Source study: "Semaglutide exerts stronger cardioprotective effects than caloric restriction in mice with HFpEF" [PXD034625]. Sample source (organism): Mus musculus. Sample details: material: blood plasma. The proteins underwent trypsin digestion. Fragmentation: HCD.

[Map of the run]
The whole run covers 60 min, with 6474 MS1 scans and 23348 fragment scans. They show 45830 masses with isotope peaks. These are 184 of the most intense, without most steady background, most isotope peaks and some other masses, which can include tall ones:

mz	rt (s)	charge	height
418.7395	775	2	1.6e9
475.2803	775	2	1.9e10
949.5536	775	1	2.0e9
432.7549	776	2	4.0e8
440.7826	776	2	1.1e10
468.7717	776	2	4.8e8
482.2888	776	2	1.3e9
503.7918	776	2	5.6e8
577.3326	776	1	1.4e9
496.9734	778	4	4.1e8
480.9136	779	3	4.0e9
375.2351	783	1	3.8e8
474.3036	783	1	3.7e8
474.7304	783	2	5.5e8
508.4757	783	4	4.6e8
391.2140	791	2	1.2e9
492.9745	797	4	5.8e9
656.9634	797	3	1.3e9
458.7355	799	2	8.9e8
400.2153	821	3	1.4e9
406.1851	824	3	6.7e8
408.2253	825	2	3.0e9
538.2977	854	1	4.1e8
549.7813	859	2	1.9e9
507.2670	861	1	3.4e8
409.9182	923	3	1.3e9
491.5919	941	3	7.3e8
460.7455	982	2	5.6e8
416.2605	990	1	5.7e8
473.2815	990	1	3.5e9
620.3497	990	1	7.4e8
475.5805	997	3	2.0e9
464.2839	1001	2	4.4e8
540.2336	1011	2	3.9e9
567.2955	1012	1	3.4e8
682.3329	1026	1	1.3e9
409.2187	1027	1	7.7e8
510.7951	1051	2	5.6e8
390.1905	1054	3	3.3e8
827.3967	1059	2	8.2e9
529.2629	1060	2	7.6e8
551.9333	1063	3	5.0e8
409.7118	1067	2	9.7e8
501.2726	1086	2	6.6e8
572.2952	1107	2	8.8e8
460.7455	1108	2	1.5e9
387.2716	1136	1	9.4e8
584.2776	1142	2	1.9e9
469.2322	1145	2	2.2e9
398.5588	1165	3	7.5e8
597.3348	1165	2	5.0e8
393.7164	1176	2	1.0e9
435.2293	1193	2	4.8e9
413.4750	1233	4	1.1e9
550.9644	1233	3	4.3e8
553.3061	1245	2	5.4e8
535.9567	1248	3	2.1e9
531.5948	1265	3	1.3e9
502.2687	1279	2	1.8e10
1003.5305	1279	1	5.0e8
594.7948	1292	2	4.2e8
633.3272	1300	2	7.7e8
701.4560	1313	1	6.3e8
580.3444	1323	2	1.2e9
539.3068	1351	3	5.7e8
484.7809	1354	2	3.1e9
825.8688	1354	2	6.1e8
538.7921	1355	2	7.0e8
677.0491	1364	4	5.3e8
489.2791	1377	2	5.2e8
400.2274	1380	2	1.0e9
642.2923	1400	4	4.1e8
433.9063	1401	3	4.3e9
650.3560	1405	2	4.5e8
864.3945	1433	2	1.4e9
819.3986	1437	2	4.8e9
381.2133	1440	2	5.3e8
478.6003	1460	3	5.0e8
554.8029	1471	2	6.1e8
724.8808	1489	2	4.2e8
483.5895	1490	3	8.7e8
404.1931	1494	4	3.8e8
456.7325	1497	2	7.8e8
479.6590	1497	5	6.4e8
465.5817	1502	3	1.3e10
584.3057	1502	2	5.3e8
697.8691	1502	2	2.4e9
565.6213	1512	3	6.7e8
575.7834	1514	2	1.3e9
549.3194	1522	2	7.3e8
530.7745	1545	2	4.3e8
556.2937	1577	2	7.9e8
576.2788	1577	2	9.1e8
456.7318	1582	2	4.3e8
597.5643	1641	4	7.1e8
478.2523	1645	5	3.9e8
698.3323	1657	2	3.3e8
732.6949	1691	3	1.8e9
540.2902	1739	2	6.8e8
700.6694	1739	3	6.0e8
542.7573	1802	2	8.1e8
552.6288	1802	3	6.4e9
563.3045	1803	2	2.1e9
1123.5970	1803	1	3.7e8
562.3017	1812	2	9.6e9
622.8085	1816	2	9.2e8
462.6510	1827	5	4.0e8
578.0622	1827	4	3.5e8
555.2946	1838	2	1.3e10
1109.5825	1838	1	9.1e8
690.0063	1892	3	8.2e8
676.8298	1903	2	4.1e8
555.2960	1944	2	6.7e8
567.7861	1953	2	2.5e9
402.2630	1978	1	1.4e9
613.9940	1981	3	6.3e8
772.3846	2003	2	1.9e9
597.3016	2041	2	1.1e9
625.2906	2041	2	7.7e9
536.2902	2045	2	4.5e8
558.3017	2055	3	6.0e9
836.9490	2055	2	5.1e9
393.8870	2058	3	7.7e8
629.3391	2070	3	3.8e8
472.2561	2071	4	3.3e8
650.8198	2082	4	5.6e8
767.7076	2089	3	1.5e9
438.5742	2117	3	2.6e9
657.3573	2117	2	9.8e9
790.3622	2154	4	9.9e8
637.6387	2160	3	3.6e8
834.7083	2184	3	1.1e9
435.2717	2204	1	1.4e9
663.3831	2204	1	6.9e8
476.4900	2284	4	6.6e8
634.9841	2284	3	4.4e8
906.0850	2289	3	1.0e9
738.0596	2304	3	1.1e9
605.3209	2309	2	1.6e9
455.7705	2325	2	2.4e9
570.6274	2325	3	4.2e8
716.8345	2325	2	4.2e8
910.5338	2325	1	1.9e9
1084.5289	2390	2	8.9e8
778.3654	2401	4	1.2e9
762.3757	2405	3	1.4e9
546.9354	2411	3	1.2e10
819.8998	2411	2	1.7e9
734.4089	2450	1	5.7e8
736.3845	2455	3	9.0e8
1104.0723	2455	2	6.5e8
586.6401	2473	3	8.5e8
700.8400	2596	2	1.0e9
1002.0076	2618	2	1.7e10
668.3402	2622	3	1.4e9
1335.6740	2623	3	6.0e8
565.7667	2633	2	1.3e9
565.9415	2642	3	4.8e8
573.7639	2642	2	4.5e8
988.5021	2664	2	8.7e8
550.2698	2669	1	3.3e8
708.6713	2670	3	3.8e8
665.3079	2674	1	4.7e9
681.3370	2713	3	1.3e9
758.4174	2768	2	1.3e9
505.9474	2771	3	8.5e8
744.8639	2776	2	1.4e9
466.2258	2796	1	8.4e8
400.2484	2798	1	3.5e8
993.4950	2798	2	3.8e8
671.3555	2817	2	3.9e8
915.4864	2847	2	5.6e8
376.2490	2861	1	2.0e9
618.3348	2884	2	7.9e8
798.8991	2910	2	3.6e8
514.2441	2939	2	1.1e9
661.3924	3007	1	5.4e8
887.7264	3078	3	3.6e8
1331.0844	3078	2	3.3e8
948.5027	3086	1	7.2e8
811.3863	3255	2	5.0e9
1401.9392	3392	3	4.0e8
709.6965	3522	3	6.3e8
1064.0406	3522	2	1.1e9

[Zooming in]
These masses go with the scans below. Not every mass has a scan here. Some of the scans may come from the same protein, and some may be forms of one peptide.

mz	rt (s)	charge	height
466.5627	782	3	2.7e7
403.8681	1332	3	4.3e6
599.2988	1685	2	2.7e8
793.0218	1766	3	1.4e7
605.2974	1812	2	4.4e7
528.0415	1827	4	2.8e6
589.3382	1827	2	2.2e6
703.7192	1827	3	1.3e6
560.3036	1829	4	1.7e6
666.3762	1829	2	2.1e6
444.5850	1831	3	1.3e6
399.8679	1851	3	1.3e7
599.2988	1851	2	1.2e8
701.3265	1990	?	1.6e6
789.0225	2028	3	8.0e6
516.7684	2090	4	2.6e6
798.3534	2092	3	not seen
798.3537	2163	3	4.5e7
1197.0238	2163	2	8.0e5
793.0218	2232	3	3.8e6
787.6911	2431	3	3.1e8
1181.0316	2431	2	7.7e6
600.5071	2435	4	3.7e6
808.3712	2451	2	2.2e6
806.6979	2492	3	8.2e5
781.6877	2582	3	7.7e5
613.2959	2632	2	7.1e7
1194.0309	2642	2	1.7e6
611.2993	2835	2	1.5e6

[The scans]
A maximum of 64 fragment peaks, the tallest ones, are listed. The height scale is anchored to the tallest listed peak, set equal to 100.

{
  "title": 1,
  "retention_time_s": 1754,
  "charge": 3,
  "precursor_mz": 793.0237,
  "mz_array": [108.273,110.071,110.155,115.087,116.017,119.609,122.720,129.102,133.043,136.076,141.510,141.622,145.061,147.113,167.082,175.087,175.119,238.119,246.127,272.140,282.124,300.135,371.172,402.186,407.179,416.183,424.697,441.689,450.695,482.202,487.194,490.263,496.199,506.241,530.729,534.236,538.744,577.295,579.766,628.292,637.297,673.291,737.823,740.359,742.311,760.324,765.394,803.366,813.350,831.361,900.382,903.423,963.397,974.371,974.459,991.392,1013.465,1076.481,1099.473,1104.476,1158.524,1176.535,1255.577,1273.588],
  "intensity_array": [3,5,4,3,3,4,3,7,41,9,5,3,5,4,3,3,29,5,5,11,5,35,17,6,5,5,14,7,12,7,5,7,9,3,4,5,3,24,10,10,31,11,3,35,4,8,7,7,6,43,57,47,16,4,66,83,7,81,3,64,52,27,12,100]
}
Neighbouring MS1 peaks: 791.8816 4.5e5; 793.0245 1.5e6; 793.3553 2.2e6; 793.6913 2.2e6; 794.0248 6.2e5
Assigned peaks:
y1 +R 175.12
y4 +TVD 490.26
y5 +S 577.30
y6 +Y 740.36
y7 +Y 903.42
y8 +A 974.46
y9 +W(ox) 1176.54
y10 +P 1273.59
y10++ 637.30
b2 +SG 145.06
b7 673.29
b8 +S 760.32
b9 +A 831.36
b9++ 416.18
b10 +C(cam) 991.39
b10++ 496.20
b11 +I 1104.48
b14++ +PW(ox)A 737.82
y9-H2O 1158.52
y9-H2O++ 579.77
y10-H2O 1255.58
y10-H2O++ 628.29
b8-H2O 742.31
b9-H2O 813.35
b9-H2O++ 407.18
b10-NH3 974.37
b10-H2O++ 487.19
a9 803.37
a10 963.40
a11 1076.48
int. PW(ox)-CO 272.14
int. PW(ox) 300.14
int. PW(ox)A 371.17
int. PW(ox)AY 534.24
imm C(cam) 133.04
imm Y 136.08
Best candidate: SGAGREDSAC(cam)IPW(ox)AYYSTVDR - 90%

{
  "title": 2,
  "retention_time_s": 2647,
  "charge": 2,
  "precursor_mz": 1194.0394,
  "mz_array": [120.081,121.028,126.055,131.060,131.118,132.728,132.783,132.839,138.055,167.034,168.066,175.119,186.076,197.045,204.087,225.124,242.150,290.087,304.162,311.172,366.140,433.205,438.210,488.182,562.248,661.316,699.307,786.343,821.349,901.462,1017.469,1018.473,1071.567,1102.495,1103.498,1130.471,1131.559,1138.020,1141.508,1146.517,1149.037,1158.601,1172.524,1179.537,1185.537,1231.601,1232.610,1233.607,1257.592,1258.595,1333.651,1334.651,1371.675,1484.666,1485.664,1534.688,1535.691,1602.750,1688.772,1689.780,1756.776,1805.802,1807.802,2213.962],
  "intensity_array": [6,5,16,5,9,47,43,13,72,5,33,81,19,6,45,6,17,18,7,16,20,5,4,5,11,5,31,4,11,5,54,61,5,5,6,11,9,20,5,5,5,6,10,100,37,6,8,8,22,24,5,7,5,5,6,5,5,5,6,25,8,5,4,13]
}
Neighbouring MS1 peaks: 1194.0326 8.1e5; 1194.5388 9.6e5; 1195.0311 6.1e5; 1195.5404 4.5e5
Assigned peaks:
y1 +R 175.12
y10 1257.59
y14 1688.77
b7 699.31
b8 +S 786.34
b14 1484.67
b5-NH3 438.21
p-NH3++ 1185.54
y10 isotope 1258.60
b14 isotope 1485.66
Best candidate: (+26)-SGAGREDSAC(cam)IPWAYYSTVDR - 30%

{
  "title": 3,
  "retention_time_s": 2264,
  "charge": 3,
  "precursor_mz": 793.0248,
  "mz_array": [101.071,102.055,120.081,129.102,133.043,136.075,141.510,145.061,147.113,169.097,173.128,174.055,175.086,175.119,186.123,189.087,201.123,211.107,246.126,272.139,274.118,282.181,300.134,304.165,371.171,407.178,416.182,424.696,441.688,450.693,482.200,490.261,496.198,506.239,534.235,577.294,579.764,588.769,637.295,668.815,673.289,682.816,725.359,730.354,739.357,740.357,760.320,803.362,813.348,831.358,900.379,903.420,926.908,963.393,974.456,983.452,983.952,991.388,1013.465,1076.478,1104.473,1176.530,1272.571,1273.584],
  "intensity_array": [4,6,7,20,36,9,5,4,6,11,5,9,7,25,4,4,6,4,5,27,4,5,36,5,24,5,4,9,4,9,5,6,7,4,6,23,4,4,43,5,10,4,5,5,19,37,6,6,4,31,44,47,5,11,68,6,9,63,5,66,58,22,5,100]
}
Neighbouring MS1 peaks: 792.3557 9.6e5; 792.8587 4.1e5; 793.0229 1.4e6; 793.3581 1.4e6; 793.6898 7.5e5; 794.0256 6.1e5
The same precursor as scan 1, but 8 min later. Recurring here: that scan's y4, y5, y6, y7, y8, y9, y10 and y10++.
Assigned peaks:
y1 +R 175.12
y4 +TVD 490.26
y5 +S 577.29
y6 +Y 740.36
y7 +Y 903.42
y8 +A 974.46
y9 +W(ox) 1176.53
y9++ 588.77
y10 +P 1273.58
y10++ 637.30
b2 +SG 145.06
b7 673.29
b8 +S 760.32
b9 +A 831.36
b9++ 416.18
b10 +C(cam) 991.39
b10++ 496.20
b11 +I 1104.47
y9-H2O++ 579.76
b9-H2O 813.35
b9-H2O++ 407.18
a9 803.36
a10 963.39
a11 1076.48
int. TV-CO 173.13
int. ST 189.09
int. TV 201.12
int. W(ox)A-CO 246.13
int. PW(ox)-CO 272.14
int. W(ox)A 274.12
int. PW(ox) 300.13
int. PW(ox)A 371.17
int. PW(ox)AY 534.24
imm E 102.06
imm C(cam) 133.04
imm Y 136.08
Best candidate: SGAGREDSAC(cam)IPW(ox)AYYSTVDR - 90%

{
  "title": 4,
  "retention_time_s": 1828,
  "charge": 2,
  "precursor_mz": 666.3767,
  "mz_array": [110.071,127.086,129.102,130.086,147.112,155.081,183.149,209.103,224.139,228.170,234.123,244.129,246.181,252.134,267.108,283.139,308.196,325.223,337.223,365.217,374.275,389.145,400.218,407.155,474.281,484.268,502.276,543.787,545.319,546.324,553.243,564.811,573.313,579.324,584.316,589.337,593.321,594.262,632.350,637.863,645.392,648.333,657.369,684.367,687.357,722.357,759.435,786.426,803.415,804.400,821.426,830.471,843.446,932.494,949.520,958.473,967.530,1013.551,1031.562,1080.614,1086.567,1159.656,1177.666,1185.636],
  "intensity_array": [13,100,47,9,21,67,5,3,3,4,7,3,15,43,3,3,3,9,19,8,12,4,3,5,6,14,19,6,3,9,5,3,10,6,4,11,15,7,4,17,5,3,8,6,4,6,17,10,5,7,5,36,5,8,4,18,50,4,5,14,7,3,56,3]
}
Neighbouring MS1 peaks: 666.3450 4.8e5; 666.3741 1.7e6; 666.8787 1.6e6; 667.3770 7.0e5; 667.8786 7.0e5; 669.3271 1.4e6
Assigned peaks:
y1 +K 147.11
y2 +V 246.18
y3 +K 374.28
y5 +GD 546.32
y6 +V 645.39
y7 +N 759.44
y8 +A 830.47
y9 +H 967.53
y9++ 484.27
y10 +I 1080.61
y11 +P 1177.67
y11++ 589.34
y12++ +P 637.86
b2 +GP 155.08
b3 +P 252.13
b4 +I 365.22
b5 +H 502.28
b6 +A 573.31
b7 +N 687.36
b8 +V 786.43
b9 +G 843.45
b10 +D 958.47
b11 +K 1086.57
b11++ 543.79
b12 +V 1185.64
b12++ 593.32
y1-H2O 129.10
y1-NH3 130.09
y2-H2O 228.17
y9-H2O 949.52
y11-H2O 1159.66
b3-H2O 234.12
b12-H2O++ 584.32
a2 127.09
a3 224.14
a4 337.22
a5 474.28
a6 545.32
p-H2O++ 657.37
int. HA 209.10
int. DK 244.13
int. PPI 308.20
int. VGDK 400.22
int. PIHANV 632.35
imm H 110.07
Best candidate: GPPIHANVGDKVK - 99%

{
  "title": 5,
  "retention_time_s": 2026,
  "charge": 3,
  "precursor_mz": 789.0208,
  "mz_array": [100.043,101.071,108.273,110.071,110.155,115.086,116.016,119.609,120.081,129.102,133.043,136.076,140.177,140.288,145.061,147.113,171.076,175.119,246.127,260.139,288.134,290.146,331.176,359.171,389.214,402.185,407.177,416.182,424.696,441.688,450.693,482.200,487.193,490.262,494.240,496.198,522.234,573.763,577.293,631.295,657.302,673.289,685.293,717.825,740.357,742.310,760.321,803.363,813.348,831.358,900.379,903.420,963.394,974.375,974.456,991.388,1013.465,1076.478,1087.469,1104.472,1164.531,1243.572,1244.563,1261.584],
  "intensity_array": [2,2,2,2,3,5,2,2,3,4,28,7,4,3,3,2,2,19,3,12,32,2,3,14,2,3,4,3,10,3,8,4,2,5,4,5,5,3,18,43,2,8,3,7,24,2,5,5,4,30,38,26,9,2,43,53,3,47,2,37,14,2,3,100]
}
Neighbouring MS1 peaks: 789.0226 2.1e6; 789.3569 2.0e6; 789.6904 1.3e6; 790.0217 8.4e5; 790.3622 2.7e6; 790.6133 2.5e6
Relative to scan 1, the neutral mass is about 12.01 Da lighter. Shared peaks include that scan's b10++, b11, y1, y4, y5, y6, y7 and y8. Shifted by that mass, divided by the ion's charge: scan 1's y9 to 1164.53, y10 to 1261.58, y10++ to 631.30.
Assigned peaks:
y1 +R 175.12
y2 +D 290.15
y3 +V 389.21
y4 +T 490.26
y5 +S 577.29
y6 +Y 740.36
y7 +Y 903.42
y8 +A 974.46
y9 +W(kyn) 1164.53
y10 +P 1261.58
y10++ 631.30
b2 +SG 145.06
b7 673.29
b8 +S 760.32
b9 +A 831.36
b9++ 416.18
b10 +C(cam) 991.39
b10++ 496.20
b11 +I 1104.47
b15++ 813.35
y9-H2O++ 573.76
y10-H2O 1243.57
y10-NH3 1244.56
b8-H2O 742.31
b9-H2O++ 407.18
b10-H2O++ 487.19
a9 803.36
a10 963.39
a11 1076.48
int. PW(kyn)-CO 260.14
int. PW(kyn) 288.13
int. PW(kyn)A 359.17
int. PW(kyn)AY 522.23
int. PW(kyn)AYY 685.29
imm C(cam) 133.04
imm Y 136.08
Best candidate: SGAGREDSAC(cam)IPW(kyn)AYYSTVDR - 90%

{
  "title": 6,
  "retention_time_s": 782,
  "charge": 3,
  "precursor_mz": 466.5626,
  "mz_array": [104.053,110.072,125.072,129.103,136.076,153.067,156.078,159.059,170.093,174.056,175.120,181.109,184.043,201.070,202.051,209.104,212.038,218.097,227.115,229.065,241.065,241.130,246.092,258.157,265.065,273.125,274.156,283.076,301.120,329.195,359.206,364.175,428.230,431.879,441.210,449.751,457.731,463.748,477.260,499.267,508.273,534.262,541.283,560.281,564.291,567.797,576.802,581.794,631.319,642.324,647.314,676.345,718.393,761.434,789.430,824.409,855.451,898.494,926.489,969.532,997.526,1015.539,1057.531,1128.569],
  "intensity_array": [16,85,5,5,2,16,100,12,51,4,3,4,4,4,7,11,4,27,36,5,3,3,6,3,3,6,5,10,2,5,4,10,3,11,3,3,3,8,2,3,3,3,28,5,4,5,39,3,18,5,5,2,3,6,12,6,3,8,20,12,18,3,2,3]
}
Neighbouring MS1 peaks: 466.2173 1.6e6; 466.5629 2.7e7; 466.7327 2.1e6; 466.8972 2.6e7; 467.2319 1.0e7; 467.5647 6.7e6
Assigned peaks:
y1 +H 156.08
y2 +A 227.12
y3 +H 364.18
y4 +I 477.26
y5 +S 564.29
y7 +PY 824.41
y9++ +TR 541.28
y10++ +A 576.80
y11++ +M 642.32
b2 +NM 246.09
y2-H2O 209.10
y10-H2O++ 567.80
b2-NH3 229.07
a2 218.10
int. TR 258.16
int. ATR 329.20
imm M 104.05
imm H 110.07
imm Y 136.08
Best candidate: NMATRPYSIHAH - 99%

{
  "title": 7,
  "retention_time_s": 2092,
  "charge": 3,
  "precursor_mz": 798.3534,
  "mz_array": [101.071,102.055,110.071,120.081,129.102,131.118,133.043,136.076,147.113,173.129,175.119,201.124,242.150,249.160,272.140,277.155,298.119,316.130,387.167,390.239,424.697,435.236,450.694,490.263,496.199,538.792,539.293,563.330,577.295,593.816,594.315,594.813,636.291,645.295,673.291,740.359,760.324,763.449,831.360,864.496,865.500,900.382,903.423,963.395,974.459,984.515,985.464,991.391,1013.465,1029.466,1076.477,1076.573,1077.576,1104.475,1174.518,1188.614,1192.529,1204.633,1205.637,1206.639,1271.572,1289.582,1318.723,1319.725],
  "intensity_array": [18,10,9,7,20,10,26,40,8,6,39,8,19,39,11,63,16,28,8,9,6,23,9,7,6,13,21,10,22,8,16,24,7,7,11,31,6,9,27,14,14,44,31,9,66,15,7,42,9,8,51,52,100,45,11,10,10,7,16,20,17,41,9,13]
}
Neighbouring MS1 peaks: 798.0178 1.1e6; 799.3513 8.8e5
Relative to scan 3, this peptide measures about 15.99 Da heavier. Shared peaks include scan 3's b10++, b11, y1, y4, y5, y6, y7 and y8. Shifted by that mass, divided by the ion's charge: scan 3's y9 to 1192.53, y10 to 1289.58, y10++ to 645.30.
Assigned peaks:
y1 +R 175.12
y4 +TVD 490.26
y5 +S 577.30
y6 +Y 740.36
y7 +Y 903.42
y8 +A 974.46
y9 +W(diox) 1192.53
y10 +P 1289.58
y10++ 645.30
b7 673.29
b8 +S 760.32
b9 +A 831.36
b10 +C(cam) 991.39
b10++ 496.20
b11 +I 1104.48
y9-H2O 1174.52
y10-H2O 1271.57
y10-H2O++ 636.29
a10 963.40
a11 1076.48
int. PW(diox)A 387.17
imm E 102.06
imm C(cam) 133.04
imm Y 136.08
Best candidate: SGAGREDSAC(cam)IPW(diox)AYYSTVDR - 90%

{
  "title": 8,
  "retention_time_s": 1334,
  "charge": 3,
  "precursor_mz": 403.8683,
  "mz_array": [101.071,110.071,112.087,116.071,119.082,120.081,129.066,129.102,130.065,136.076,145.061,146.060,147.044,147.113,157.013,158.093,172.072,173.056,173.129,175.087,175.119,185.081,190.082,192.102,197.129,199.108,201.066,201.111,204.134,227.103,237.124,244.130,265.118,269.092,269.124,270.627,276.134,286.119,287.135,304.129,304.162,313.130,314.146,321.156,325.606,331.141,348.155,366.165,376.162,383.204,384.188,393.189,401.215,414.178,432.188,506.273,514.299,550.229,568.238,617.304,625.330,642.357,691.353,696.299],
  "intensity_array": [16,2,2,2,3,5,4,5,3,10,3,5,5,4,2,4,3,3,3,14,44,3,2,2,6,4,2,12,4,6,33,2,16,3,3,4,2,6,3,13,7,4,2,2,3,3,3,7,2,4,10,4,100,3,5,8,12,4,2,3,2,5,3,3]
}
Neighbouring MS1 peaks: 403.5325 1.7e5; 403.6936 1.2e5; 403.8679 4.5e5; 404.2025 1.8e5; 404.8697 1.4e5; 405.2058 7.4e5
Assigned peaks:
y1 +R 175.12
y2 +E 304.16
y3 +P 401.22
y3++ 201.11
y4 +I 514.30
y5 +Q 642.36
b2 +TY 265.12
b3 +T 366.17
b4 +W(ox) 568.24
b5 +Q 696.30
y1-NH3 158.09
y2-NH3 287.14
y3-H2O 383.20
y3-NH3 384.19
y5-NH3 625.33
b3-H2O 348.16
b4-H2O 550.23
a2 237.12
int. PE-CO 199.11
int. PE 227.10
int. TW(ox)-CO 276.13
int. TW(ox)-H2O 286.12
int. TW(ox) 304.13
int. W(ox)Q 331.14
int. TW(ox)Q-H2O 414.18
int. TW(ox)Q 432.19
imm Q 101.07
imm R-NH3 112.09
imm Y 136.08
Best candidate: TYTW(ox)QIPER - 90%

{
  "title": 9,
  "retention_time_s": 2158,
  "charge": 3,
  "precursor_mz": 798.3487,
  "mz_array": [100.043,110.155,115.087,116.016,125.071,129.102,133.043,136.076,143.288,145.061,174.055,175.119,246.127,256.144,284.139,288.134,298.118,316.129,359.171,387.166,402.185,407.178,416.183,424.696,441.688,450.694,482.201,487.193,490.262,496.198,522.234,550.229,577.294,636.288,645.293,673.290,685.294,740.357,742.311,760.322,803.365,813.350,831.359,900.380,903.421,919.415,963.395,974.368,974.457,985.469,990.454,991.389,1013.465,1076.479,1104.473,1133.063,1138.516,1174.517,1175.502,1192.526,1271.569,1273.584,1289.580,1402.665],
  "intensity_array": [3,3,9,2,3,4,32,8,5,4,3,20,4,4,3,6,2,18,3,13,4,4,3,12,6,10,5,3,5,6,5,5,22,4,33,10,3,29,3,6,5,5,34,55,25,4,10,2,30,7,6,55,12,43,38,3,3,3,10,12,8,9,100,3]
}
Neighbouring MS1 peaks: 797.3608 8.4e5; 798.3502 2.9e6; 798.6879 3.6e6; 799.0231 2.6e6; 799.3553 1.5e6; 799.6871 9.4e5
Same precursor as scan 7. Shared peaks include scan 7's y4, y5, y6, y7, y8, y9, y10 and y10++.
Assigned peaks:
y1 +R 175.12
y4 +TVD 490.26
y5 +S 577.29
y6 +Y 740.36
y7 +Y 903.42
y8 +A 974.46
y9 +W(diox) 1192.53
y10 +P 1289.58
y10++ 645.29
y11 +I 1402.67
b2 +SG 145.06
b7 673.29
b8 +S 760.32
b9 +A 831.36
b9++ 416.18
b10 +C(cam) 991.39
b10++ 496.20
b11 +I 1104.47
y9-H2O 1174.52
y9-NH3 1175.50
y10-H2O 1271.57
y10-H2O++ 636.29
b8-H2O 742.31
b9-H2O 813.35
b9-H2O++ 407.18
b10-NH3 974.37
b10-H2O++ 487.19
a9 803.37
a10 963.40
a11 1076.48
int. PW(diox)-CO 288.13
int. PW(diox) 316.13
int. PW(diox)A 387.17
int. PW(diox)AY 550.23
imm C(cam) 133.04
imm Y 136.08
Best candidate: SGAGREDSAC(cam)IPW(diox)AYYSTVDR - 90%

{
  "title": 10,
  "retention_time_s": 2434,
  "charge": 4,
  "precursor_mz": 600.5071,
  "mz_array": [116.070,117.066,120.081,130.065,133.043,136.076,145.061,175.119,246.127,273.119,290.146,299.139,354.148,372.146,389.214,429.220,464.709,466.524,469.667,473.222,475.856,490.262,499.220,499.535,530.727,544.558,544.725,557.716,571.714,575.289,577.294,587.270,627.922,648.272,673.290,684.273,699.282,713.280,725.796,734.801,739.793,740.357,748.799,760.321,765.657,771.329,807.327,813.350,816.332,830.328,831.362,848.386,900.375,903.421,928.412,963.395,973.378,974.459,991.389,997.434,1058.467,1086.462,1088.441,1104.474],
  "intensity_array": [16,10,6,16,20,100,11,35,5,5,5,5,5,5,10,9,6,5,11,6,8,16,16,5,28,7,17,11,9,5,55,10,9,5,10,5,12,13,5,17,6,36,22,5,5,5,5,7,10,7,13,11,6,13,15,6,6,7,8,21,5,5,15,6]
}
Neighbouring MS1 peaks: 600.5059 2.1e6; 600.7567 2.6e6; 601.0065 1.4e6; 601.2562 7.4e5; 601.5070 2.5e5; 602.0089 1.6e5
Assigned peaks: none made
Best candidate: no confident match

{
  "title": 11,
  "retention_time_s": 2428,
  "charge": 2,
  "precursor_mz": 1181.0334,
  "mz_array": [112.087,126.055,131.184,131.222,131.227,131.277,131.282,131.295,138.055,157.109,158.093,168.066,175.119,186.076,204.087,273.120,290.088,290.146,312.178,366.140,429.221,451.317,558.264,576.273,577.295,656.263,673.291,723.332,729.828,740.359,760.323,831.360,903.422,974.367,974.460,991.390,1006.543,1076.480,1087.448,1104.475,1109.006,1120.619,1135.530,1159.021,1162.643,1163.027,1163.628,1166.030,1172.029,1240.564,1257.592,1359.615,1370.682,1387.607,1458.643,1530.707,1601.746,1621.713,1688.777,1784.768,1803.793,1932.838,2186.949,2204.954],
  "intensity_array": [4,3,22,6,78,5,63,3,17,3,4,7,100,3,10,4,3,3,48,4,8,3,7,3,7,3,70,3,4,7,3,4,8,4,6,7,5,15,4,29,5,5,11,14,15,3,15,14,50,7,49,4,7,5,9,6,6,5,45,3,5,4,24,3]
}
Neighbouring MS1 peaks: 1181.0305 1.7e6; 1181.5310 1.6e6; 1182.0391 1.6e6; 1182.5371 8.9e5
Relative to scan 5, the neutral mass is about 3.99 Da lighter. The peaks in common include that scan's b10, b11, y1, y2, y5, y6, y7 and y8. Moved by the same mass: that scan's y10 to 1257.59.
Assigned peaks:
y1 +R 175.12
y2 +D 290.15
y5 +STV 577.30
y6 +Y 740.36
y7 +Y 903.42
y8 +A 974.46
y10 +PW 1257.59
y11 +I 1370.68
y12 +C(cam) 1530.71
y13 +A 1601.75
y14 +S 1688.78
y15 +D 1803.79
y16 +E 1932.84
y19++ +AGR 1109.01
b4 273.12
b5 +R 429.22
b6 +E 558.26
b7 +D 673.29
b8 +S 760.32
b9 +A 831.36
b10 +C(cam) 991.39
b11 +I 1104.48
b13 +PW 1387.61
b14 +A 1458.64
b14++ 729.83
b15 +Y 1621.71
b16 +Y 1784.77
b20 2186.95
y1-H2O 157.11
y1-NH3 158.09
y6-NH3 723.33
y10-NH3 1240.56
b7-NH3 656.26
b10-NH3 974.37
b11-NH3 1087.45
a11 1076.48
a13 1359.62
p-H2O++ 1172.03
imm R-NH3 112.09
Best candidate: SGAGREDSAC(cam)IPWAYYSTVDR - 99%

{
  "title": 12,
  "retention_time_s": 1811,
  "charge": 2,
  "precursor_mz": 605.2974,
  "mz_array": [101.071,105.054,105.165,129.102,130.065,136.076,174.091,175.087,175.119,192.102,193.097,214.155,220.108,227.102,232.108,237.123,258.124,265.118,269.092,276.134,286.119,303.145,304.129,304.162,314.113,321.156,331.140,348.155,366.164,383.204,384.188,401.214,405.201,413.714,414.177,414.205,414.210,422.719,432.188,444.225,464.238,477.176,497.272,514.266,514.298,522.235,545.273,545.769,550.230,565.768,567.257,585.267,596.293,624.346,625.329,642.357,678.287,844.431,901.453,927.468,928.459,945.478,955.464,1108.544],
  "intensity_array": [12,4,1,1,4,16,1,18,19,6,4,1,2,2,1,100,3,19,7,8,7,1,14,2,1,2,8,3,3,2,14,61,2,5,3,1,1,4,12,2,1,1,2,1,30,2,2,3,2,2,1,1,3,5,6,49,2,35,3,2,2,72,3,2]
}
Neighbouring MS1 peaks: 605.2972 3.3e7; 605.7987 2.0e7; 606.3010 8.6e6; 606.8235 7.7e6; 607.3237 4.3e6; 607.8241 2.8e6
Same neutral mass as scan 8, in a different charge state, but 8 min later. Recurring here: that scan's b2, b3, y1, y2, y3, y4 and y5.
Assigned peaks:
y1 +R 175.12
y2 +E 304.16
y3 +P 401.21
y4 +I 514.30
y5 +Q 642.36
y6 +W(ox) 844.43
y6++ 422.72
y7 +T 945.48
y8 +Y 1108.54
b2 +TY 265.12
b3 +T 366.16
y3-H2O 383.20
y3-NH3 384.19
y4-NH3 497.27
y5-H2O 624.35
y5-NH3 625.33
y6-H2O++ 413.71
y6-NH3++ 414.21
y7-H2O 927.47
y7-NH3 928.46
y7-H2O++ 464.24
y8-H2O++ 545.77
b3-H2O 348.16
b4-H2O 550.23
b5-H2O 678.29
a2 237.12
p-H2O++ 596.29
int. PE 227.10
int. TW(ox)-CO 276.13
int. TW(ox)-H2O 286.12
int. W(ox)Q-CO 303.15
int. TW(ox) 304.13
int. W(ox)Q 331.14
int. TW(ox)Q-H2O 414.18
int. TW(ox)Q 432.19
int. W(ox)QI 444.23
int. TW(ox)QI 545.27
imm Q 101.07
imm Y 136.08
Best candidate: TYTW(ox)QIPER - 90%

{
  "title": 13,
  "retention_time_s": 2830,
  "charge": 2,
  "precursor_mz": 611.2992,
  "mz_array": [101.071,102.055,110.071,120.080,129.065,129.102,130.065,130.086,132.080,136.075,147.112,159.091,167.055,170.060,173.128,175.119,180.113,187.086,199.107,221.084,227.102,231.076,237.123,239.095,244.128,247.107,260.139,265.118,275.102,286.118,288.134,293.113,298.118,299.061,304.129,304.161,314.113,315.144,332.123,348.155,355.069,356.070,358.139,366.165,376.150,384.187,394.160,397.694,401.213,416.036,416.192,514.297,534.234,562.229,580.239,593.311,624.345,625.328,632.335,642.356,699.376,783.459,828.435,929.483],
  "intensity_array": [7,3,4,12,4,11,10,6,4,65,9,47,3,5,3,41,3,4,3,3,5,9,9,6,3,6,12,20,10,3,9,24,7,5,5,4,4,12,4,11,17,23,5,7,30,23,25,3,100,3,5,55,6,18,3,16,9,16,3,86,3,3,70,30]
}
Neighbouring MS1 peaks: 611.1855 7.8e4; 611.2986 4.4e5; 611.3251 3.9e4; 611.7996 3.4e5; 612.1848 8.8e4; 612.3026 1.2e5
Relative to scan 8, the neutral mass is about 12.00 Da heavier. The peaks in common include scan 8's y1, y2, y3, y4 and y5. Shifted by that mass: that scan's b4 to 580.24.
Assigned peaks:
y1 +R 175.12
y2 +E 304.16
y3 +P 401.21
y4 +I 514.30
y5 +Q 642.36
y6 +W 828.44
y7 +T 929.48
b2 +(fo)-TY 293.11
b3 +T 394.16
b4 +W 580.24
y3-NH3 384.19
y5-H2O 624.35
y5-NH3 625.33
b2-H2O 275.10
b3-H2O 376.15
b4-H2O 562.23
a1 102.06
a2 265.12
a3 366.17
int. PE-CO 199.11
int. PE 227.10
int. TW-CO 260.14
int. TW 288.13
int. WQ 315.14
int. TWQ 416.19
imm Q 101.07
imm Y 136.08
imm W 159.09
Best candidate: (fo)-TYTWQIPER - 85%

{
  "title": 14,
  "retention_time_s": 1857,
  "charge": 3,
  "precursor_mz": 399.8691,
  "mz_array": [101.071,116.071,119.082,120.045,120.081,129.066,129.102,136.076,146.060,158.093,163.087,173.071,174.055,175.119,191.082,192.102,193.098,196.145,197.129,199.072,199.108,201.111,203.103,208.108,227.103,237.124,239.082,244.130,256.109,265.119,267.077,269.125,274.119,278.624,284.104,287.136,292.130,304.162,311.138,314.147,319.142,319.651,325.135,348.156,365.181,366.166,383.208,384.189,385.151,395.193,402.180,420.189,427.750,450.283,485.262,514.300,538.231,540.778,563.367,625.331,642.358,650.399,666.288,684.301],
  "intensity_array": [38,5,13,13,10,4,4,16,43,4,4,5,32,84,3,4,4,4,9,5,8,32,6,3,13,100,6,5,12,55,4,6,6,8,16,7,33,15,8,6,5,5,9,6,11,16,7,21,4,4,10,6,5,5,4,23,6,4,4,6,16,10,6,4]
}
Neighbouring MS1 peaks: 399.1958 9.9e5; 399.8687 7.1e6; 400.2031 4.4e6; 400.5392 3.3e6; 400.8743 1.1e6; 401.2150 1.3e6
Against scan 12, the neutral mass is about 11.99 Da lighter. The peaks in common include that scan's b2, b3, y1, y2, y4 and y5.
Assigned peaks:
y1 +R 175.12
y2 +E 304.16
y3++ +P 201.11
y4 +I 514.30
y5 +Q 642.36
b2 +TY 265.12
b3 +T 366.17
b5 +W(kyn)Q 684.30
y1-NH3 158.09
y2-NH3 287.14
y3-H2O 383.21
y3-NH3 384.19
y5-NH3 625.33
b3-H2O 348.16
b4-H2O 538.23
b5-H2O 666.29
a2 237.12
int. PE-CO 199.11
int. PE 227.10
int. TW(kyn)-H2O 274.12
int. TW(kyn) 292.13
int. W(kyn)Q 319.14
int. TW(kyn)Q-H2O 402.18
int. TW(kyn)Q 420.19
imm Q 101.07
imm Y 136.08
Best candidate: TYTW(kyn)QIPER - 90%

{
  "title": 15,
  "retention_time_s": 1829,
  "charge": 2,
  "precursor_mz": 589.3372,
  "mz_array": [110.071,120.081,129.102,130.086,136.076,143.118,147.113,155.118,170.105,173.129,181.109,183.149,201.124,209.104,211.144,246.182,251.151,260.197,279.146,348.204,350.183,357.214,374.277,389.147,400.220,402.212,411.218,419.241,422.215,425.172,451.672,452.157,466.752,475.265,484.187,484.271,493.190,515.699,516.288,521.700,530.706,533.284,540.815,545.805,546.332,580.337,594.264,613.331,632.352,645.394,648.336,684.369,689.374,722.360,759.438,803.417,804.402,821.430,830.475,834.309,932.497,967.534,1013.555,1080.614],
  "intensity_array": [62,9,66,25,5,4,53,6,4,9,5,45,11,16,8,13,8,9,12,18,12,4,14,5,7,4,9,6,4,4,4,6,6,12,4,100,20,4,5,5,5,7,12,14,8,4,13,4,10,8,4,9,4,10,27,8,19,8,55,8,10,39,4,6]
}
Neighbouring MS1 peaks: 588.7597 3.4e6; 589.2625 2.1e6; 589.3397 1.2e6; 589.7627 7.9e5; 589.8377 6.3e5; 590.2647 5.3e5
Relative to scan 4, this peptide measures about 154.08 Da lighter. The two peak together, so the shorter may have broken off the longer in the ion source. The peaks in common include scan 4's y2, y3, y6, y7, y8, y9, y9++ and y10. Moved by the same mass: scan 4's b4 to 211.14 (b2 here), b5 to 348.20 (b3 here), b6 to 419.24 (b4 here), b7 to 533.28 (b5 here), b8 to 632.35 (b6 here).
Assigned peaks:
y1 +K 147.11
y2 +V 246.18
y3 +K 374.28
y6 +VGD 645.39
y7 +N 759.44
y8 +A 830.48
y9 +H 967.53
y9++ 484.27
y10 +I 1080.61
y10++ 540.82
b2 +PI 211.14
b3 +H 348.20
b4 +A 419.24
b5 +N 533.28
b6 +V 632.35
b7 +G 689.37
b8 +D 804.40
b9 +K 932.50
b9++ 466.75
b10++ +V 516.29
y1-H2O 129.10
y1-NH3 130.09
y9-H2O++ 475.27
b10-H2O 1013.56
a2 183.15
p-H2O++ 580.34
int. HA-CO 181.11
int. HA 209.10
int. IH 251.15
int. VGDK 400.22
int. HANV 422.22
imm H 110.07
Best candidate: PIHANVGDKVK - 99%

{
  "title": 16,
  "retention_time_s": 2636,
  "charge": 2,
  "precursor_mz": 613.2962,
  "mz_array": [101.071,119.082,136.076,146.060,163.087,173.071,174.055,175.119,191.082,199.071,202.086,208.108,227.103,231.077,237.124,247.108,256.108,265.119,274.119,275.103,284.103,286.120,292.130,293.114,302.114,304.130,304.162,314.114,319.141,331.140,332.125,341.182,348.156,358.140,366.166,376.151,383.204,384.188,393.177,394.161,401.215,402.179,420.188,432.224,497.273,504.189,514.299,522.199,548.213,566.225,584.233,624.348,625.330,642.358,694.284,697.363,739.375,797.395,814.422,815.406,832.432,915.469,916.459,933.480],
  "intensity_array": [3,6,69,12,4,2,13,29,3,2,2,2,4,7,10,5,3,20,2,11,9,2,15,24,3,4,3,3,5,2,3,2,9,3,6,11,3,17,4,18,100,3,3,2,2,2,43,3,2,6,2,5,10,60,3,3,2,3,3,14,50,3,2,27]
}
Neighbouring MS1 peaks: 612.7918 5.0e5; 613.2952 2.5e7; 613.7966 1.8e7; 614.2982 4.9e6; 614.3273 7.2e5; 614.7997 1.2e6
Against scan 13, the neutral mass is about 3.99 Da heavier. Recurring here: scan 13's y1, y2, y3, y4 and y5. Moved by the same mass: scan 13's b4 to 584.23.
Assigned peaks:
y1 +R 175.12
y2 +E 304.16
y3 +P 401.22
y4 +I 514.30
y5 +Q 642.36
b2 +TY 265.12
b3 +T 366.17
b4 +W(diox) 584.23
y3-H2O 383.20
y3-NH3 384.19
y4-NH3 497.27
y5-H2O 624.35
y5-NH3 625.33
b2-H2O 247.11
b3-H2O 348.16
b4-H2O 566.23
b5-H2O 694.28
a2 237.12
int. PE 227.10
imm Q 101.07
imm Y 136.08
Best candidate: TYTW(diox)QIPER - 90%

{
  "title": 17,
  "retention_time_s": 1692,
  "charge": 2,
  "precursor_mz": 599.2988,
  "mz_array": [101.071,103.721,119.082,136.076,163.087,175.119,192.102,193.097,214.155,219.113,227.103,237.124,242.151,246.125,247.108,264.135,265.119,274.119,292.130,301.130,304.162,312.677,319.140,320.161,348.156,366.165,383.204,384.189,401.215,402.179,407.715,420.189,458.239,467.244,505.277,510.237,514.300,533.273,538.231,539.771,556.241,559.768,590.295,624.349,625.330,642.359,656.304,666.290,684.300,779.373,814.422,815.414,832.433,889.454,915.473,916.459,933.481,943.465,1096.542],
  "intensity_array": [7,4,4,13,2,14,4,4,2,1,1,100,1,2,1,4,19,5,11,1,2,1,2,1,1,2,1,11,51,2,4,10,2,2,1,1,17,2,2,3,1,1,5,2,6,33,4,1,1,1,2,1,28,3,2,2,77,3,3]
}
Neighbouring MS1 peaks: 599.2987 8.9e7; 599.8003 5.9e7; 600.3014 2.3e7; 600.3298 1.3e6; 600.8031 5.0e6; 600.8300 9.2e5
Same neutral mass as scan 14, at another charge, but 3 min earlier. Recurring here: that scan's b2, b3, b5, y1, y2, y4 and y5.
Assigned peaks:
y1 +R 175.12
y2 +E 304.16
y3 +P 401.22
y4 +I 514.30
y5 +Q 642.36
y6 +W(kyn) 832.43
y7 +T 933.48
y7++ 467.24
y8 +Y 1096.54
b2 +TY 265.12
b3 +T 366.17
b4 +W(kyn) 556.24
b5 +Q 684.30
y3-H2O 383.20
y3-NH3 384.19
y5-H2O 624.35
y5-NH3 625.33
y5-H2O++ 312.68
y6-H2O 814.42
y6-NH3 815.41
y6-H2O++ 407.72
y7-H2O 915.47
y7-NH3 916.46
y7-H2O++ 458.24
y8-H2O++ 539.77
b2-H2O 247.11
b3-H2O 348.16
b4-H2O 538.23
b5-H2O 666.29
b6-H2O 779.37
a2 237.12
a5 656.30
p-H2O++ 590.30
int. QI-CO 214.16
int. PE 227.10
int. QI 242.15
int. TW(kyn)-CO 264.14
int. TW(kyn)-H2O 274.12
int. TW(kyn) 292.13
int. W(kyn)Q 319.14
int. TW(kyn)Q-H2O 402.18
int. TW(kyn)Q 420.19
int. TW(kyn)QI 533.27
imm Q 101.07
imm Y 136.08
Best candidate: TYTW(kyn)QIPER - 90%

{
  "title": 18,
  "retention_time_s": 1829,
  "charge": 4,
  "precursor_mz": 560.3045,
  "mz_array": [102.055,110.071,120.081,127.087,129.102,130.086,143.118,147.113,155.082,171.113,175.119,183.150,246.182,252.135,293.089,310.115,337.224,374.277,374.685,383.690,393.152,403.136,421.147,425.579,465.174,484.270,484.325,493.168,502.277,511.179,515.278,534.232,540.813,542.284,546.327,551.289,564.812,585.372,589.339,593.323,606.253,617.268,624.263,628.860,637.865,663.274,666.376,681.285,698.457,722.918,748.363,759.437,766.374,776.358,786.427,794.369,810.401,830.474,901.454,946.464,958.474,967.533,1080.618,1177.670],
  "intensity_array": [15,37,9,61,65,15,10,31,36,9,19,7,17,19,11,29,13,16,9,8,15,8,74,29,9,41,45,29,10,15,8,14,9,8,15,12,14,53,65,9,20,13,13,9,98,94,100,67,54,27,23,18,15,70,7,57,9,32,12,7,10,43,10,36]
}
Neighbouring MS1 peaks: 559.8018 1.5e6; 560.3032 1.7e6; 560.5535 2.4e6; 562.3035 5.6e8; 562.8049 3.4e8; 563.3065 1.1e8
Against scan 4, the neutral mass is about 906.45 Da heavier. The peaks in common include scan 4's y7, y8, y9, y9++, y10, y11, y11++ and y12++.
Assigned peaks:
y1 +K 147.11
y2 +V 246.18
y3 +K 374.28
y5 +GD 546.33
y7 +NV 759.44
y8 +A 830.47
y9 +H 967.53
y9++ 484.27
y10 +I 1080.62
y10++ 540.81
y11 +P 1177.67
y11++ 589.34
y12++ +P 637.87
y12+++ 425.58
y13++ +G 666.38
y14++ +L 722.92
b4 511.18
b5 +L 624.26
b6 +G 681.29
b7 +I 794.37
y1-H2O 129.10
y1-NH3 130.09
y12-H2O++ 628.86
b4-H2O 493.17
b5-H2O 606.25
b6-H2O 663.27
b7-H2O 776.36
b9-H2O 946.46
a1 102.06
a7 766.37
int. GP-CO 127.09
int. LG-CO 143.12
int. GP 155.08
int. LG 171.11
int. GPP 252.14
imm H 110.07
Best candidate: EDEHLGILGPPIHANVGDKVK - 99%

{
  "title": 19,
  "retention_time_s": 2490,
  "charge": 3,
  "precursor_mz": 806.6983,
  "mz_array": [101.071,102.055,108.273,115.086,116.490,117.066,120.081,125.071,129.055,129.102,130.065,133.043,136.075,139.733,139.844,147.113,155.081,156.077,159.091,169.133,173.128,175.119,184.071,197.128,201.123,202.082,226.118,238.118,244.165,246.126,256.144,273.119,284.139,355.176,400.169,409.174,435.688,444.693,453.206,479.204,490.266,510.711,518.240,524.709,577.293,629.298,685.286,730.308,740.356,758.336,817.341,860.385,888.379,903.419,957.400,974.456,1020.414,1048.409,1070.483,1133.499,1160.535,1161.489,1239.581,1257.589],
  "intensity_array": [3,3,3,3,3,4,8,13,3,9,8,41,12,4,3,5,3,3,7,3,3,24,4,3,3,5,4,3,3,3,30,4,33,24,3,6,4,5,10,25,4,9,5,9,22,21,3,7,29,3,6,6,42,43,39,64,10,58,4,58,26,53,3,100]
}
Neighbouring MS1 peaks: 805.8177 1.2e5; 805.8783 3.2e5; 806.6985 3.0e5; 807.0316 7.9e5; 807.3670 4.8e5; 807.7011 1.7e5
Against scan 11, this peptide measures about 57.02 Da heavier. Shared peaks include scan 11's y1, y5, y6, y7, y8 and y10. Moved by the same mass: that scan's b7 to 730.31, b8 to 817.34, b9 to 888.38, b10 to 1048.41, b11 to 1161.49.
Assigned peaks:
y1 +R 175.12
y4 +TVD 490.27
y5 +S 577.29
y6 +Y 740.36
y7 +Y 903.42
y8 +A 974.46
y9 +W 1160.54
y10 +P 1257.59
y10++ 629.30
b2 +(cam)-SG 202.08
b3 +A 273.12
b7 730.31
b8 +S 817.34
b8++ 409.17
b9 +A 888.38
b9++ 444.69
b10 +C(cam) 1048.41
b10++ 524.71
b11 +I 1161.49
b14++ +PWA 758.34
y10-H2O 1239.58
b2-H2O 184.07
b8-H2O++ 400.17
b9-H2O++ 435.69
a1 117.07
a9 860.39
a10 1020.41
a11 1133.50
int. TV-CO 173.13
int. TV 201.12
int. PW-CO 256.14
int. PW 284.14
int. PWA 355.18
int. PWAY 518.24
imm E 102.06
imm C(cam) 133.04
imm Y 136.08
imm W 159.09
Best candidate: (cam)-SGAGREDSAC(cam)IPWAYYSTVDR - 70%

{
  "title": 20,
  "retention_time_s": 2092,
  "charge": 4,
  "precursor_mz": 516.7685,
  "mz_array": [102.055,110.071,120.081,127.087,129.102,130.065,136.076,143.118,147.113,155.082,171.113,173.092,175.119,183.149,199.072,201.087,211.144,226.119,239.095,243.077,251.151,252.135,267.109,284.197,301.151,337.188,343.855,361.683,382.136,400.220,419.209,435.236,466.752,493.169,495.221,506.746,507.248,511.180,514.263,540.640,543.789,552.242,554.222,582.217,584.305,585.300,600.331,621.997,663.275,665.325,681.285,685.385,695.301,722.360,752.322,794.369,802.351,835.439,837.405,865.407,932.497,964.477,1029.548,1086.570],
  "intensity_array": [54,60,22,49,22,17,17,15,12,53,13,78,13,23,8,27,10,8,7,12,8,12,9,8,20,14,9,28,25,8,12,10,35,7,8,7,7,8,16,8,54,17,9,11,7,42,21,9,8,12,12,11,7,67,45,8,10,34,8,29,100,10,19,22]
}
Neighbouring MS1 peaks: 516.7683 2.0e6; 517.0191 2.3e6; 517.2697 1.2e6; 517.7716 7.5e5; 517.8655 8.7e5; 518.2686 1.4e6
Assigned peaks:
y1 +K 147.11
y3 +GD(-h2o) 301.15
y4 +V 400.22
y5 +N 514.26
y6 +A 585.30
y7 +H 722.36
y7++ 361.68
y8 +I 835.44
y9 +P 932.50
y9++ 466.75
y10 +P 1029.55
y10+++ 343.86
y11 +G 1086.57
y11++ 543.79
y12++ +L 600.33
y14++ +GI 685.39
y16+++ +HL 540.64
y18+++ +DE 622.00
b2 +AE 201.09
b5 +DEH 582.22
b6 +L 695.30
b7 +G 752.32
b8 +I 865.41
y1-H2O 129.10
y2-H2O 226.12
a2 173.09
a5 554.22
int. GP-CO 127.09
int. LG-CO 143.12
int. GP 155.08
int. LG 171.11
int. PI-CO 183.15
int. PI 211.14
int. HL 251.15
int. GPP 252.14
int. EH 267.11
int. LGI 284.20
int. DEH 382.14
int. DEHL 495.22
int. EDEH 511.18
imm E 102.06
imm H 110.07
Best candidate: AEDEHLGILGPPIHANVGD(-h2o)K - 90%

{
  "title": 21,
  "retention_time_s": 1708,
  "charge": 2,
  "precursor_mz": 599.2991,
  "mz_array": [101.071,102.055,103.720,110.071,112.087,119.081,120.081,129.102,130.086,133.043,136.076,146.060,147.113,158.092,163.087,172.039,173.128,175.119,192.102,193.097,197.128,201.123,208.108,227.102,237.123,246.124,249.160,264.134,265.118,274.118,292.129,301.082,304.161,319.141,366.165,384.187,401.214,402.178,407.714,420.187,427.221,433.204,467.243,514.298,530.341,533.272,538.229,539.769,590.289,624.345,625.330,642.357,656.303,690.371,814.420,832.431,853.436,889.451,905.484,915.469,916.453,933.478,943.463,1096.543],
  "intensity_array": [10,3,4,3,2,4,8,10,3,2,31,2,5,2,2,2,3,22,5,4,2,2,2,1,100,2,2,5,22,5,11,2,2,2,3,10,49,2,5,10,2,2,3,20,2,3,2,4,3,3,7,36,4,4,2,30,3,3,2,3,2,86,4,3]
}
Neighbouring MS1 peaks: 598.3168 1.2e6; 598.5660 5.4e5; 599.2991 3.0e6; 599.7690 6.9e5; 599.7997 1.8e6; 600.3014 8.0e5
The same precursor as scan 17 and at about the same time. Shared peaks include that scan's y2, y3, y4, y5, y6, y7, y7++ and y8.
Assigned peaks:
y1 +R 175.12
y2 +E 304.16
y3 +P 401.21
y4 +I 514.30
y5 +Q 642.36
y6 +W(kyn) 832.43
y7 +T 933.48
y7++ 467.24
y8 +Y 1096.54
b2 +TY 265.12
b3 +T 366.17
y1-NH3 158.09
y3-NH3 384.19
y5-H2O 624.35
y5-NH3 625.33
y6-H2O 814.42
y6-H2O++ 407.71
y7-H2O 915.47
y7-NH3 916.45
y8-H2O++ 539.77
b4-H2O 538.23
a2 237.12
p-H2O++ 590.29
int. PE 227.10
int. TW(kyn)-CO 264.13
int. TW(kyn)-H2O 274.12
int. TW(kyn) 292.13
int. W(kyn)Q 319.14
int. TW(kyn)Q-H2O 402.18
int. TW(kyn)Q 420.19
int. TW(kyn)QI 533.27
imm Q 101.07
imm E 102.06
imm R-NH3 112.09
imm Y 136.08
Best candidate: TYTW(kyn)QIPER - 90%

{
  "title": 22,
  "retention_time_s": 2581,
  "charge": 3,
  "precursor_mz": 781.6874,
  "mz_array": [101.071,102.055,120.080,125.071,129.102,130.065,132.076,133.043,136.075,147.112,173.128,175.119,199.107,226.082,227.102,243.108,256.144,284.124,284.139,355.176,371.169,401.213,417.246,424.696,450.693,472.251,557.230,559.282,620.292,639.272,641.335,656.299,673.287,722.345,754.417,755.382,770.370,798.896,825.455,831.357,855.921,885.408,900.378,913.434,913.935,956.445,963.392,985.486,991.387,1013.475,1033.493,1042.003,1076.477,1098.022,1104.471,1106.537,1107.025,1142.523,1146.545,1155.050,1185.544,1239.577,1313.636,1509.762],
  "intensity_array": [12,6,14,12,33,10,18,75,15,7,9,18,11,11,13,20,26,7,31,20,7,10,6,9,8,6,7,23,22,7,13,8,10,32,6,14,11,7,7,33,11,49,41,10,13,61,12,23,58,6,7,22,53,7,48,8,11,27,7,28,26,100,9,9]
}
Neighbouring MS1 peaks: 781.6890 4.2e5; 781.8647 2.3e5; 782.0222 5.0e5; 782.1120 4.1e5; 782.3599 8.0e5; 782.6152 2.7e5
Against scan 11, the neutral mass is about 18.01 Da lighter. Shared peaks include scan 11's b7, b9, b10, b11 and y1. Moved by the same mass: scan 11's y5 to 559.28, y6 to 722.35, y7 to 885.41, y8 to 956.45, y10 to 1239.58.
Assigned peaks:
y1 +R 175.12
y4 +TVD(-h2o) 472.25
y5 +S 559.28
y6 +Y 722.35
y7 +Y 885.41
y8 +A 956.45
y9 +W 1142.52
y10 +P 1239.58
y10++ 620.29
b7 673.29
b9 +SA 831.36
b10 +C(cam) 991.39
b11 +I 1104.47
a10 963.39
a11 1076.48
int. PW-CO 256.14
int. PW 284.14
int. PWA 355.18
imm E 102.06
imm C(cam) 133.04
imm Y 136.08
Best candidate: SGAGREDSAC(cam)IPWAYYSTVD(-h2o)R - 60%; else SGAGREDSAC(cam)IPWAYYST(-h2o)VDR - 25%
The doubt is over which residue is modified.

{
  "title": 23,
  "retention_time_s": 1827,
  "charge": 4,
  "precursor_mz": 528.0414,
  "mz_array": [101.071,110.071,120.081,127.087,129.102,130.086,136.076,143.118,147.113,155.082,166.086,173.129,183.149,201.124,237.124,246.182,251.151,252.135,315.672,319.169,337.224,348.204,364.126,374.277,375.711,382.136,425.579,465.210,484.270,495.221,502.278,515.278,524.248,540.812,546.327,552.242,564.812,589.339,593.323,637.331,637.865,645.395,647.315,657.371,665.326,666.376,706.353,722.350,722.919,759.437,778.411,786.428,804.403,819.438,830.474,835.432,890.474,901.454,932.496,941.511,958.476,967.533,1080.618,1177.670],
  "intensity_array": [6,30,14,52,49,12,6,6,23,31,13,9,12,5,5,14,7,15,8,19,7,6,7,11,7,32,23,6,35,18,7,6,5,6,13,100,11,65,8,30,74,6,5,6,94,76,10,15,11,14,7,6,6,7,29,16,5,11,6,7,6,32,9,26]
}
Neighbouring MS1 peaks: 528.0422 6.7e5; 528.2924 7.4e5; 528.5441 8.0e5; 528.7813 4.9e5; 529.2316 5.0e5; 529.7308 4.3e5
Relative to scan 18, the neutral mass is about 129.05 Da lighter. The peaks in common include scan 18's y10, y10++, y11, y11++, y12++, y12+++, y13++ and y14++. Moved by the same mass: that scan's b4 to 382.14 (b3 here), b5 to 495.22 (b4 here), b6 to 552.24 (b5 here), b7 to 665.33 (b6 here).
Assigned peaks:
y1 +K 147.11
y2 +V 246.18
y3 +K 374.28
y5 +GD 546.33
y6 +V 645.40
y7 +N 759.44
y8 +A 830.47
y9 +H 967.53
y9++ 484.27
y10 +I 1080.62
y10++ 540.81
y11 +P 1177.67
y11++ 589.34
y12++ +P 637.87
y12+++ 425.58
y13++ +G 666.38
y14++ +L 722.92
b3 +DEH 382.14
b4 +L 495.22
b5 +G 552.24
b6 +I 665.33
b7 +L 778.41
b8 +G 835.43
y1-H2O 129.10
y1-NH3 130.09
y13-H2O++ 657.37
b3-H2O 364.13
b6-H2O 647.32
a5 524.25
a6 637.33
int. GP-CO 127.09
int. GP 155.08
int. HL 251.15
int. GPP 252.14
int. PIH 348.20
imm H 110.07
Best candidate: DEHLGILGPPIHANVGDKVK - 99%

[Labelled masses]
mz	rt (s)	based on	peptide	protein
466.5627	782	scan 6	NMATRPYSIHAH	Cp
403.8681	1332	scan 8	TYTW(ox)QIPER	Cp
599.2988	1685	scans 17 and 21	TYTW(kyn)QIPER	Cp
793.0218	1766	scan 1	SGAGREDSAC(cam)IPW(ox)AYYSTVDR	Cp
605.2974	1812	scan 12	TYTW(ox)QIPER	Cp
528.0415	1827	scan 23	DEHLGILGPPIHANVGDKVK	Cp
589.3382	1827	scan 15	PIHANVGDKVK	Cp
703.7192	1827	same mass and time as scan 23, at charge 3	DEHLGILGPPIHANVGDKVK	Cp
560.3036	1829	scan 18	EDEHLGILGPPIHANVGDKVK	Cp
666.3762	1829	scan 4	GPPIHANVGDKVK	Cp
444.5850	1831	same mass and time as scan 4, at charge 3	GPPIHANVGDKVK	Cp
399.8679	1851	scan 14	TYTW(kyn)QIPER	Cp
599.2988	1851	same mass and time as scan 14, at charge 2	TYTW(kyn)QIPER	Cp
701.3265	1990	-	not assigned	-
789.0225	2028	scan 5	SGAGREDSAC(cam)IPW(kyn)AYYSTVDR	Cp
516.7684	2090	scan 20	AEDEHLGILGPPIHANVGD(-h2o)K	Cp
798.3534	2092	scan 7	SGAGREDSAC(cam)IPW(diox)AYYSTVDR	Cp
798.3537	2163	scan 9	SGAGREDSAC(cam)IPW(diox)AYYSTVDR	Cp
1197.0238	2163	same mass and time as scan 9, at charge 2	SGAGREDSAC(cam)IPW(diox)AYYSTVDR	Cp
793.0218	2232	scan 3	SGAGREDSAC(cam)IPW(ox)AYYSTVDR	Cp
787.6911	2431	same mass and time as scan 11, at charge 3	SGAGREDSAC(cam)IPWAYYSTVDR	Cp
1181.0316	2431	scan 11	SGAGREDSAC(cam)IPWAYYSTVDR	Cp
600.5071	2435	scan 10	not assigned	-
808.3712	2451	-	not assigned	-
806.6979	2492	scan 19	(cam)-SGAGREDSAC(cam)IPWAYYSTVDR (uncertain)	Cp, if the peptide is right
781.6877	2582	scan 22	SGAGREDSAC(cam)IPWAYYSTVD(-h2o)R (site uncertain)	Cp
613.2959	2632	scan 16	TYTW(diox)QIPER	Cp
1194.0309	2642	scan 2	(+26)-SGAGREDSAC(cam)IPWAYYSTVDR (only a guess)	Cp, if the peptide is right
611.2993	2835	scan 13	(fo)-TYTWQIPER	Cp

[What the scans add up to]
- Scans 1, 3, 4, 5, 6, 7, 8, 9, 11, 12, 13, 14, 15, 16, 17, 18, 20, 21, 22 and 23: 8 peptides of Ceruloplasmin (Cp, Q61147). These scans cover residues 795-816, 821-832 and 851-880 of its 1061 residues. Scans 2 and 19 may belong here too.